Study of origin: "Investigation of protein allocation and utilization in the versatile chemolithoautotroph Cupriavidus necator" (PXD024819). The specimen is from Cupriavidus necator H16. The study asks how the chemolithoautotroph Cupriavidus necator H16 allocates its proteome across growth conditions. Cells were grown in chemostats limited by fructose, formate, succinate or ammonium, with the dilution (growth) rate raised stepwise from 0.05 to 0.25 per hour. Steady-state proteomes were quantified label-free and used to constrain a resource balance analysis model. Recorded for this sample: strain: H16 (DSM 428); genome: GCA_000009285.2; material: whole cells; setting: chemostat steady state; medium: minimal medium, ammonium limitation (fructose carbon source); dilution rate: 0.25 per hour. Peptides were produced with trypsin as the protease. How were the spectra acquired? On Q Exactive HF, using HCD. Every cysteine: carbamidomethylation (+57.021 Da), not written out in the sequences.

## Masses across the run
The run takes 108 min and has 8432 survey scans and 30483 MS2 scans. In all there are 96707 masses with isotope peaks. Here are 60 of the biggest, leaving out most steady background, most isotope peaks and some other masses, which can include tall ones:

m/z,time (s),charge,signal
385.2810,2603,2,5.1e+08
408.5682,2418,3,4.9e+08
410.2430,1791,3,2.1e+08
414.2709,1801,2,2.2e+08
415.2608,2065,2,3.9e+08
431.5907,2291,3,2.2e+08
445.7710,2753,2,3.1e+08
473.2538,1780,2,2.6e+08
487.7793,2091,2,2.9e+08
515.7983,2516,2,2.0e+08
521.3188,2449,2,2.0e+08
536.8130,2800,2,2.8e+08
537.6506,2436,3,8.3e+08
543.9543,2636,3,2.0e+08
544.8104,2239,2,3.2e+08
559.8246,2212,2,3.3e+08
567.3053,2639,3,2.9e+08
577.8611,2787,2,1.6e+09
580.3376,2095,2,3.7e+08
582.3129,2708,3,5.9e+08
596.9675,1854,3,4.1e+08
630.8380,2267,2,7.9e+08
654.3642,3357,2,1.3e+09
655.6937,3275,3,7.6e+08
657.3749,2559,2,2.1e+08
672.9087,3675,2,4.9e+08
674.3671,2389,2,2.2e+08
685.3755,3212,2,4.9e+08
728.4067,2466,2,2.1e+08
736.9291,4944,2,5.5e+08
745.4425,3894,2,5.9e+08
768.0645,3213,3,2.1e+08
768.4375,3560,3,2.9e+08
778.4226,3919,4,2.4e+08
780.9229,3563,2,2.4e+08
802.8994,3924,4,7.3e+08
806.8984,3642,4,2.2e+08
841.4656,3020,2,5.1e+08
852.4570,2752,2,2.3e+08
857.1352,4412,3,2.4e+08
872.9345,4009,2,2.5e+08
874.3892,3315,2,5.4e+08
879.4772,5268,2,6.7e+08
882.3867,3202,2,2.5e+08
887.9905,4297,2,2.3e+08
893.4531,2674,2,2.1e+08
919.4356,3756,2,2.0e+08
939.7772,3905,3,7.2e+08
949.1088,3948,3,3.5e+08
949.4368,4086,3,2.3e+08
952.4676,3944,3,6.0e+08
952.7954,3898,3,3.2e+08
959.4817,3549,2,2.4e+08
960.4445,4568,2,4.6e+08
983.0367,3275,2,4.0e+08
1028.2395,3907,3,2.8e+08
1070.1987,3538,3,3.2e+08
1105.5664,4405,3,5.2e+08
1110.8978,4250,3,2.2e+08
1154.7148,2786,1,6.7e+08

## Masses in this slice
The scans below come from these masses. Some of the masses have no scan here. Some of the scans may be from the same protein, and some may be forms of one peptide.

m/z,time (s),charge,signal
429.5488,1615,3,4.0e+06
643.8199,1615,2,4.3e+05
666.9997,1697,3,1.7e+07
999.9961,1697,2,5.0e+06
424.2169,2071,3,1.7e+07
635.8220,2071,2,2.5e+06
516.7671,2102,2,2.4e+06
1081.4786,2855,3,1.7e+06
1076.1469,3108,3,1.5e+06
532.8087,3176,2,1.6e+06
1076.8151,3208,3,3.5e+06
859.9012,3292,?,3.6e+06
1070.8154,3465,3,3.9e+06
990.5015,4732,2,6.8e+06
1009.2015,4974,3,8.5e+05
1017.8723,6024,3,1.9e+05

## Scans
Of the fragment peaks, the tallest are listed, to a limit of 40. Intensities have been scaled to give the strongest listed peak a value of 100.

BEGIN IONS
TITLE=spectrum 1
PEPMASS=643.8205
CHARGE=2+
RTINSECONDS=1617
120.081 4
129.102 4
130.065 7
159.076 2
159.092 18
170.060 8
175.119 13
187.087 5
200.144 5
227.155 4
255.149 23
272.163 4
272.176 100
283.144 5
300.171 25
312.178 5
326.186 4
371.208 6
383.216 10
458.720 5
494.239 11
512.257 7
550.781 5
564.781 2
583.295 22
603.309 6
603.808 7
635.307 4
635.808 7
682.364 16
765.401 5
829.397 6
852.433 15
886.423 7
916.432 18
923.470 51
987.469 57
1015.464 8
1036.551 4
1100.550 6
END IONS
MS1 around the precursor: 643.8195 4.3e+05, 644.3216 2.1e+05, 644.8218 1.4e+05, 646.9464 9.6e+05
First choice: WIASM[Oxidation]VAEAHR (prob. 99%)
Source protein: Fructose-1,6-bisphosphatase class 1 2 (fbp2, P19911) (or a close relative)
Identified fragments: 175.119 y1; 312.178 y2; 383.216 y3; 512.257 y4; 583.295 y5; 682.364 y6; 829.397 y7; 916.432 y8; 458.720 y8^2; 987.469 y9; 494.239 y9^2; 1100.550 y10; 550.781 y10^2; 300.171 b2; 371.208 b3; 283.144 y5-18^2; 765.401 y7-64; 852.433 y8-64; 923.470 y9-64; 1036.551 y10-64; 272.176 a2; 635.307 precursor-17^2; 159.076 int. AS; 159.092 W immonium

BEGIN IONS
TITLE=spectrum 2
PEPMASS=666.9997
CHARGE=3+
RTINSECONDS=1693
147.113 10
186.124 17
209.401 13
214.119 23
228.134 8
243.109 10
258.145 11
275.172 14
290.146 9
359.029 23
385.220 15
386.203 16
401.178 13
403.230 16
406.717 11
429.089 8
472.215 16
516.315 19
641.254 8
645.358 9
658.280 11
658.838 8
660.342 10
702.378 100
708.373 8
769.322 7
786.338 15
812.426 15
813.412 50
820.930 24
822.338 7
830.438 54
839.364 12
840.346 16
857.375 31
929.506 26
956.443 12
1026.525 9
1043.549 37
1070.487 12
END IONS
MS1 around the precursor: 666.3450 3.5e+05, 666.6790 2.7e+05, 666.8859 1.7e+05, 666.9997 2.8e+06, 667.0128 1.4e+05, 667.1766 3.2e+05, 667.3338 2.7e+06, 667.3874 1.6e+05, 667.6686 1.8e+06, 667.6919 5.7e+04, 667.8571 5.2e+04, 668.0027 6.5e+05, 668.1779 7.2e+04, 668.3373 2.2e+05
First choice: ASNQAGEAGAVNVQGEIQQK (prob. 99%)
Source protein: Fructose-1,6-bisphosphatase class 1 2 (fbp2, P19911)
Identified fragments: 147.113 y1; 275.172 y2; 403.230 y3; 516.315 y4; 645.358 y5; 702.378 y6; 830.438 y7; 929.506 y8; 1043.549 y9; 401.178 b4; 472.215 b5; 658.280 b7; 786.338 b9; 857.375 b10; 956.443 b11; 1070.487 b12; 258.145 y2-17; 385.220 y3-18; 386.203 y3-17; 812.426 y7-18; 813.412 y7-17; 406.717 y7-18^2; 1026.525 y9-17; 641.254 b7-17; 839.364 b10-18; 840.346 b10-17; 186.124 int. VN-28; 214.119 int. VN; 228.134 int. VQ; 243.109 int. NQ

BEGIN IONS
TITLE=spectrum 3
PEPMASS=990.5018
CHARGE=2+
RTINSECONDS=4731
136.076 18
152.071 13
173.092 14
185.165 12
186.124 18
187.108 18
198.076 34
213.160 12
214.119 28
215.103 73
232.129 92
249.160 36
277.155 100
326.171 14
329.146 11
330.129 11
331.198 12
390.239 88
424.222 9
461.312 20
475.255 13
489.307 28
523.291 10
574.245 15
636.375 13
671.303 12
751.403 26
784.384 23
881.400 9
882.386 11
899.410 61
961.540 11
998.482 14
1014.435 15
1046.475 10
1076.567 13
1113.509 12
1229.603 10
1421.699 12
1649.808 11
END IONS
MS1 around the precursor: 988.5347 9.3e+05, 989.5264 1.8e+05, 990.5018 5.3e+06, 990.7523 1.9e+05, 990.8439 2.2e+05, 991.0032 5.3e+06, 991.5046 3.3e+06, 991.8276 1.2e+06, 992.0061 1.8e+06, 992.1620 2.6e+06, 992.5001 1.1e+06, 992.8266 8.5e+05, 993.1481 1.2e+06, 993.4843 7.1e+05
First choice: YLLVFDPLDGSSNIDVNV (prob. 99%)
Source protein: Fructose-1,6-bisphosphatase class 1 2 (fbp2, P19911) (or a close relative)
Identified fragments: 232.129 y2; 331.198 y3; 1229.603 y12; 277.155 b2; 390.239 b3; 489.307 b4; 636.375 b5; 751.403 b6; 961.540 b8; 1076.567 b9; 1421.699 b13; 1649.808 b15; 214.119 y2-18; 215.103 y2-17; 249.160 a2; 461.312 a4; 185.165 int. LV-28; 213.160 int. LV; 326.171 int. DPL; 329.146 int. DVN; 475.255 int. LVFD; 136.076 Y immonium

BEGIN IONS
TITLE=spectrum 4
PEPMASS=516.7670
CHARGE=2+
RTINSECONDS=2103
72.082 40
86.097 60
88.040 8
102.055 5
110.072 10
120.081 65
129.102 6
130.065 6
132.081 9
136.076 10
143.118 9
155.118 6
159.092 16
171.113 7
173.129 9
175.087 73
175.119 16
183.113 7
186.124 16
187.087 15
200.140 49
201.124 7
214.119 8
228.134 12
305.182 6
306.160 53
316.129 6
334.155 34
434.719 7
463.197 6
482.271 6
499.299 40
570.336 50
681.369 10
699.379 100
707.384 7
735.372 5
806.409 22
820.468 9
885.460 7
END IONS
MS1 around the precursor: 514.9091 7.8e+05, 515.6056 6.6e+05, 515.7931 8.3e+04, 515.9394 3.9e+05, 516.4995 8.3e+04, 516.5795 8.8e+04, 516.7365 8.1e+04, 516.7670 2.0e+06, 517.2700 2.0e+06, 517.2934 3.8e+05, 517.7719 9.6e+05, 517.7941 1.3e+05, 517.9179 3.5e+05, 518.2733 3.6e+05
First choice: FWEAPVQR (prob. 99%)
Source protein: Fructose-1,6-bisphosphatase class 1 2 (fbp2, P19911) (or a close relative)
Identified fragments: 175.119 y1; 499.299 y4; 570.336 y5; 699.379 y6; 885.460 y7; 334.155 b2; 463.197 b3; 482.271 y4-17; 681.369 y6-18; 434.719 y7-17^2; 306.160 a2; 200.140 int. VQ-28; 228.134 int. VQ; 316.129 int. WE; 72.082 V immonium; 102.055 E immonium; 120.081 F immonium; 159.092 W immonium

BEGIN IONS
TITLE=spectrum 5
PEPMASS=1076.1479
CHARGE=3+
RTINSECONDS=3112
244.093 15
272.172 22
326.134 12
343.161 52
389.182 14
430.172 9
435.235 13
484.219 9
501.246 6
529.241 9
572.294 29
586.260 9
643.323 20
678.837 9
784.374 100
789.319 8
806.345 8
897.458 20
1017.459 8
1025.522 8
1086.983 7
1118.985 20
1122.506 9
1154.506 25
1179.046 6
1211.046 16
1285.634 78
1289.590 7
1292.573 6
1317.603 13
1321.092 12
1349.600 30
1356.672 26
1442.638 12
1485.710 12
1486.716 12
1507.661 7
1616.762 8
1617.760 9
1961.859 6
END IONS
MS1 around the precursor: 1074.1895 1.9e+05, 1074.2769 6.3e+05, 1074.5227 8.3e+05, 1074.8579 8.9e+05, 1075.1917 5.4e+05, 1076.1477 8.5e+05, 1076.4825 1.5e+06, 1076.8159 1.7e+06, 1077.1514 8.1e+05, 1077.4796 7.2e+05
First choice: VNEWGGYLAGM[Oxidation]ASEEMEAPYQIPDHYPR (prob. 95%)
Source protein: Fructose-1,6-bisphosphatase class 1 2 (fbp2, P19911)
Identified fragments: 272.172 y2; 435.235 y3; 572.294 y4; 784.374 y6; 897.458 y7; 1025.522 y8; 1285.634 y10; 643.323 y10^2; 1356.672 y11; 678.837 y11^2; 1485.710 y12; 1616.762 y13; 1961.859 y16; 1118.985 y19^2; 1154.506 y20^2; 1211.046 y21^2; 1292.573 y22^2; 1321.092 y23^2; 1349.600 y24^2; 1442.638 y25^2; 343.161 b3; 529.241 b4; 586.260 b5; 806.345 b7; 1086.983 y19-64^2; 1122.506 y20-64^2; 1179.046 y21-64^2; 1317.603 y24-64^2; 326.134 b3-17; 789.319 b7-17; 501.246 a4; 244.093 int. NE; 389.182 int. PYQ; 430.172 int. NEW; 1486.716 y12+i; 1617.760 y13+i

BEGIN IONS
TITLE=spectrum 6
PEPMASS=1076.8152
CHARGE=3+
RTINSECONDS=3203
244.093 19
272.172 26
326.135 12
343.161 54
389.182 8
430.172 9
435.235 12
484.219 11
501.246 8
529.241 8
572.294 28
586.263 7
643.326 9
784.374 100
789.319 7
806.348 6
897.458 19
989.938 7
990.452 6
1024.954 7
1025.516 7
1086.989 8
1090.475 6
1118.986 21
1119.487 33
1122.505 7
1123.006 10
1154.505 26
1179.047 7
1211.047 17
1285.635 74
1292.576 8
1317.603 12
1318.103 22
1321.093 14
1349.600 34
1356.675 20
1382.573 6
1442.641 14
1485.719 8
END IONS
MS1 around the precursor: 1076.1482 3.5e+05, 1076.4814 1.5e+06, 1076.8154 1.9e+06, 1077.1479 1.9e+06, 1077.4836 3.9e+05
First choice: VNEWGGYLAGMASEEM[Oxidation]EAPYQIPDHYPR at M+2 (prob. 90%) or VNEWGGYLAGM[Oxidation]ASEEMEAPYQIPDHYPR at M+2 (prob. 10%)
Localization is not certain.
Source protein: Fructose-1,6-bisphosphatase class 1 2 (fbp2, P19911)
Identified fragments (top candidate): 272.172 y2; 435.235 y3; 572.294 y4; 784.374 y6; 897.458 y7; 1025.516 y8; 1285.635 y10; 643.326 y10^2; 1356.675 y11; 1485.719 y12; 1024.954 y17^2; 1090.475 y18^2; 1118.986 y19^2; 1154.505 y20^2; 1211.047 y21^2; 1292.576 y22^2; 1321.093 y23^2; 1349.600 y24^2; 1442.641 y25^2; 343.161 b3; 529.241 b4; 586.263 b5; 806.348 b7; 1086.989 y19-64^2; 1122.505 y20-64^2; 1179.047 y21-64^2; 1317.603 y24-64^2; 326.135 b3-17; 789.319 b7-17; 501.246 a4; 244.093 int. NE; 389.182 int. PYQ; 430.172 int. NEW; 1119.487 y19^2+i; 1123.006 y20-64^2+i; 1318.103 y24-64^2+i

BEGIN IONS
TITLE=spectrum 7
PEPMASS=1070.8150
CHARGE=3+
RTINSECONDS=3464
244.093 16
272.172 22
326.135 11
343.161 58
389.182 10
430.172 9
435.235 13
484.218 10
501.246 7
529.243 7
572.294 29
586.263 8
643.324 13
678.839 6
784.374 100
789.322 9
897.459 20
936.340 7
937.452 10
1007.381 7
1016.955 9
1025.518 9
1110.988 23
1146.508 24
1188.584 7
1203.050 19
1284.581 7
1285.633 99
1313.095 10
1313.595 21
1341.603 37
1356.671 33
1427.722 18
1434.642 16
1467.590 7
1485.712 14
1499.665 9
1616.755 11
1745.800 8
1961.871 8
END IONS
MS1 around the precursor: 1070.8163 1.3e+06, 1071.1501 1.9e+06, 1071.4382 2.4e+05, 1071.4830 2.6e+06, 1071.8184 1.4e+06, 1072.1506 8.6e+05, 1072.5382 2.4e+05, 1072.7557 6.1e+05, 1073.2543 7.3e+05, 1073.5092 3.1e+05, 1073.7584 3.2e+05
Against scan 5, this peptide measures about 16.00 Da lighter. The peaks in common include scan 5's y8, y10, y10^2, y11, y11^2, y12, y13 and y16. Moved by the same mass, divided by the ion's charge: that scan's y19^2 to 1110.988, y20^2 to 1146.508, y21^2 to 1203.050, y22^2 to 1284.581, y23^2 to 1313.095.
First choice: VNEWGGYLAGMASEEMEAPYQIPDHYPR (prob. 99%)
Source protein: Fructose-1,6-bisphosphatase class 1 2 (fbp2, P19911)
Identified fragments: 272.172 y2; 435.235 y3; 572.294 y4; 784.374 y6; 897.459 y7; 1025.518 y8; 1188.584 y9; 1285.633 y10; 643.324 y10^2; 1356.671 y11; 678.839 y11^2; 1485.712 y12; 1616.755 y13; 1745.800 y14; 1961.871 y16; 1016.955 y17^2; 1110.988 y19^2; 1146.508 y20^2; 1203.050 y21^2; 1284.581 y22^2; 1313.095 y23^2; 1341.603 y24^2; 1434.642 y25^2; 343.161 b3; 529.243 b4; 586.263 b5; 326.135 b3-17; 789.322 b7-17; 501.246 a4; 244.093 int. NE; 389.182 int. PYQ; 430.172 int. NEW; 1313.595 y23^2+i

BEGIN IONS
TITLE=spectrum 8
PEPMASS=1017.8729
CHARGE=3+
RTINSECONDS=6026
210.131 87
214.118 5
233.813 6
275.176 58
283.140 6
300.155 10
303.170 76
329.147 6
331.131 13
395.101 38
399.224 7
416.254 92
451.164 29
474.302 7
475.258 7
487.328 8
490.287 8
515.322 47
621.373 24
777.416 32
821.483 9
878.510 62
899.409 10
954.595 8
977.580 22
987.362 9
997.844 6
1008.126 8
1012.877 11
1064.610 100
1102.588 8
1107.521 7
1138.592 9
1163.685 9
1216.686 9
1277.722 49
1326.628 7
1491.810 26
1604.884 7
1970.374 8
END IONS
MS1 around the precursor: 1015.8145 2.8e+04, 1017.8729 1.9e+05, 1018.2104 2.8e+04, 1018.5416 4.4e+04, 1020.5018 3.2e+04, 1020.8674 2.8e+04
First choice: [Delta:H(2)C(2)]-YLLVFDPLDGSSNIDVNVSVGSIFSVLR (prob. 90%)
Source protein: Fructose-1,6-bisphosphatase class 1 2 (fbp2, P19911) (or a close relative)
Identified fragments: 474.302 y4; 621.373 y5; 821.483 y7; 878.510 y8; 977.580 y9; 1064.610 y10; 1163.685 y11; 1277.722 y12; 1491.810 y14; 1604.884 y15; 303.170 b2; 416.254 b3; 515.322 b4; 777.416 b6; 1102.588 b9; 275.176 a2; 487.328 a4; 214.118 int. VN; 329.147 int. DVN; 475.258 int. LVFD

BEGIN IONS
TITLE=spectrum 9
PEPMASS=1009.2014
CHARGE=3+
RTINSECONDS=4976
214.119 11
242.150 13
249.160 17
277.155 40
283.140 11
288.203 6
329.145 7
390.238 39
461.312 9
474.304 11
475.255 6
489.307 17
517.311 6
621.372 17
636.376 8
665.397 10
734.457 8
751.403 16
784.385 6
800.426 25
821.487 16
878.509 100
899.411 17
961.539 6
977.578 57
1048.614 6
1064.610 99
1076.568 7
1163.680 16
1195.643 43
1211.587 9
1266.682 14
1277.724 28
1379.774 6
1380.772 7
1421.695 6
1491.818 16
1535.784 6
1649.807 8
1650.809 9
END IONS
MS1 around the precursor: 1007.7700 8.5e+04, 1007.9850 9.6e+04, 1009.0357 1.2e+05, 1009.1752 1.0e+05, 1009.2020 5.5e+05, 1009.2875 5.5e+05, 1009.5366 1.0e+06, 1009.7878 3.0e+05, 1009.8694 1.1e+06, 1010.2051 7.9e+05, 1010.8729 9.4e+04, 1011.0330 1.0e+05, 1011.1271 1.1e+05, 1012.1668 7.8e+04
Compared with scan 8, the neutral mass is about 26.01 Da lighter. The peaks in common include that scan's y5, y7, y8, y9, y10, y11, y12 and y14. Moved by the same mass: scan 8's b2 to 277.155, b3 to 390.238, b4 to 489.307, b6 to 751.403, b9 to 1076.568.
First choice: YLLVFDPLDGSSNIDVNVSVGSIFSVLR (prob. 99%)
Source protein: Fructose-1,6-bisphosphatase class 1 2 (fbp2, P19911) (or a close relative)
Identified fragments: 288.203 y2; 474.304 y4; 621.372 y5; 734.457 y6; 821.487 y7; 878.509 y8; 977.578 y9; 1064.610 y10; 1163.680 y11; 1277.724 y12; 1491.818 y14; 277.155 b2; 390.238 b3; 489.307 b4; 636.376 b5; 751.403 b6; 961.539 b8; 1076.568 b9; 1421.695 b13; 1649.807 b15; 249.160 a2; 461.312 a4; 214.119 int. VN; 329.145 int. DVN; 475.255 int. LVFD; 1650.809 b15+i

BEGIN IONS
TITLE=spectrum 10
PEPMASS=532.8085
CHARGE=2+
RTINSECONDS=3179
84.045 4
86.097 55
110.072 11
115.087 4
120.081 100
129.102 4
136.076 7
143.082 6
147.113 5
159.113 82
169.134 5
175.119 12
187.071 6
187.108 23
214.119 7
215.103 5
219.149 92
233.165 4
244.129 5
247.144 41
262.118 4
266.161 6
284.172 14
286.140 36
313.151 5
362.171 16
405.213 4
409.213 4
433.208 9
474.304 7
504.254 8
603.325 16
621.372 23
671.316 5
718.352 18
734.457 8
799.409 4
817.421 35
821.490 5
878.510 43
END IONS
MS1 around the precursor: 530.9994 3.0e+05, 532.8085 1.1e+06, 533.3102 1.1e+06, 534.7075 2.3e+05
Compared with scan 9, this peptide measures about 1960.98 Da lighter. Recurring here: scan 9's y4, y5, y6, y7 and y8.
First choice: SVGSIFSVLR (prob. 99%)
Source protein: Fructose-1,6-bisphosphatase class 1 2 (fbp2, P19911) (or a close relative)
Identified fragments: 175.119 y1; 474.304 y4; 621.372 y5; 734.457 y6; 821.490 y7; 878.510 y8; 187.108 b2; 244.129 b3; 313.151 b4-18; 159.113 a2; 405.213 int. GSIF; 86.097 L/I immonium; 120.081 F immonium

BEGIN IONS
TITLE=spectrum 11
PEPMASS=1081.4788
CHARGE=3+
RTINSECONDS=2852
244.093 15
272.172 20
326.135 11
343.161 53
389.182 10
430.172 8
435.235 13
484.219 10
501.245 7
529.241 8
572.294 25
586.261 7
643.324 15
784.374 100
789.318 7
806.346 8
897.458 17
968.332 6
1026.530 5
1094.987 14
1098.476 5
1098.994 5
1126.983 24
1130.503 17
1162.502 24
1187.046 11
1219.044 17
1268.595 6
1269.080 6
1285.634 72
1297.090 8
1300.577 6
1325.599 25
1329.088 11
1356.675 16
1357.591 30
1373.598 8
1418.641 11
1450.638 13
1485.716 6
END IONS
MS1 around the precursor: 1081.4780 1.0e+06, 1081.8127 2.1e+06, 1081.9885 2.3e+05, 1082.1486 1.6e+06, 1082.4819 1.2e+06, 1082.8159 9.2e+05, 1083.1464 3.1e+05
Compared with scan 5, this peptide measures about 15.99 Da heavier. The peaks in common include that scan's y3, y4, y6, y7, y10, y10^2, y11 and y12. Shifted by that mass, divided by the ion's charge: that scan's y19^2 to 1126.983, y20^2 to 1162.502, y21^2 to 1219.044, y22^2 to 1300.577, y23^2 to 1329.088.
First choice: VNEWGGYLAGM[Oxidation]ASEEM[Oxidation]EAPYQIPDHYPR (prob. 99%)
Source protein: Fructose-1,6-bisphosphatase class 1 2 (fbp2, P19911)
Identified fragments: 272.172 y2; 435.235 y3; 572.294 y4; 784.374 y6; 897.458 y7; 1285.634 y10; 643.324 y10^2; 1356.675 y11; 1485.716 y12; 1098.476 y18^2; 1126.983 y19^2; 1162.502 y20^2; 1219.044 y21^2; 1300.577 y22^2; 1329.088 y23^2; 1357.591 y24^2; 1450.638 y25^2; 343.161 b3; 529.241 b4; 586.261 b5; 806.346 b7; 1268.595 y10-17; 1094.987 y19-64^2; 1130.503 y20-64^2; 1187.046 y21-64^2; 1297.090 y23-64^2; 1325.599 y24-64^2; 1418.641 y25-64^2; 326.135 b3-17; 789.318 b7-17; 501.245 a4; 244.093 int. NE; 389.182 int. PYQ; 430.172 int. NEW

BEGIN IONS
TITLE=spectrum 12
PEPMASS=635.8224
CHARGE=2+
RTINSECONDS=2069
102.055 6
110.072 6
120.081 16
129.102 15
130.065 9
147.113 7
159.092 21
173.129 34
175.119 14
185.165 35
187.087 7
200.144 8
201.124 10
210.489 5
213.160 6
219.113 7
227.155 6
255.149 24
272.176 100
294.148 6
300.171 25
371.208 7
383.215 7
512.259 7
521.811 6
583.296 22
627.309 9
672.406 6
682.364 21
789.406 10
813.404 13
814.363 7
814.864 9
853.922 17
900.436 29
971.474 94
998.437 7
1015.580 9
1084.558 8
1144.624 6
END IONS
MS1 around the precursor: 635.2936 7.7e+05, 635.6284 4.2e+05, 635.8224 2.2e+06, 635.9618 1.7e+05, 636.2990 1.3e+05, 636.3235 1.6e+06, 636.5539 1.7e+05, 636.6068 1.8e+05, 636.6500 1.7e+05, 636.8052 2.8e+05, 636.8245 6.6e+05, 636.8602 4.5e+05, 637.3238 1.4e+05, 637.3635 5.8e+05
Compared with scan 1, the neutral mass is about 16.00 Da lighter. Recurring here: that scan's b2, b3, y1, y3, y4, y5 and y6. Shifted by that mass: scan 1's y7 to 813.404, y8 to 900.436, y9 to 971.474, y10 to 1084.558.
First choice: WIASMVAEAHR (prob. 99%)
Source protein: Fructose-1,6-bisphosphatase class 1 2 (fbp2, P19911) (or a close relative)
Identified fragments: 175.119 y1; 383.215 y3; 512.259 y4; 583.296 y5; 682.364 y6; 813.404 y7; 900.436 y8; 971.474 y9; 1084.558 y10; 300.171 b2; 371.208 b3; 272.176 a2; 627.309 precursor-17^2; 102.055 E immonium; 110.072 H immonium; 159.092 W immonium

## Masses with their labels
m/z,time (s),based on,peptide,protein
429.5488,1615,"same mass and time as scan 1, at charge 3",WIASM[Oxidation]VAEAHR,fbp2 (or a close relative)
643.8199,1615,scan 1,WIASM[Oxidation]VAEAHR,fbp2 (or a close relative)
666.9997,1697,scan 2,ASNQAGEAGAVNVQGEIQQK,fbp2
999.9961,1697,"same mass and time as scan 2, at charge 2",ASNQAGEAGAVNVQGEIQQK,fbp2
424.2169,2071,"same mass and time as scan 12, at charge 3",WIASMVAEAHR,fbp2 (or a close relative)
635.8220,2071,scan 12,WIASMVAEAHR,fbp2 (or a close relative)
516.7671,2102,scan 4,FWEAPVQR,fbp2 (or a close relative)
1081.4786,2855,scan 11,VNEWGGYLAGM[Oxidation]ASEEM[Oxidation]EAPYQIPDHYPR,fbp2
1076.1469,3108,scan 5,VNEWGGYLAGM[Oxidation]ASEEMEAPYQIPDHYPR,fbp2
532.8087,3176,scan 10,SVGSIFSVLR,fbp2 (or a close relative)
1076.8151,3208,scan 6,VNEWGGYLAGMASEEM[Oxidation]EAPYQIPDHYPR at M+2 (site uncertain),fbp2
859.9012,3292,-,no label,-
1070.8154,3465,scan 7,VNEWGGYLAGMASEEMEAPYQIPDHYPR,fbp2
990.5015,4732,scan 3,YLLVFDPLDGSSNIDVNV,fbp2 (or a close relative)
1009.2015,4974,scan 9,YLLVFDPLDGSSNIDVNVSVGSIFSVLR,fbp2 (or a close relative)
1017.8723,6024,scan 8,[Delta:H(2)C(2)]-YLLVFDPLDGSSNIDVNVSVGSIFSVLR,fbp2 (or a close relative)

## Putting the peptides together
- Scans 1, 2, 3, 4, 5, 6, 7, 8, 9, 10, 11 and 12: 7 peptides of Fructose-1,6-bisphosphatase class 1 2 (fbp2, P19911). These scans cover residues 57-76, 88-115, 118-145, 224-231 and 252-262 of its 364 residues. 5 of the peptides could also come from a close relative.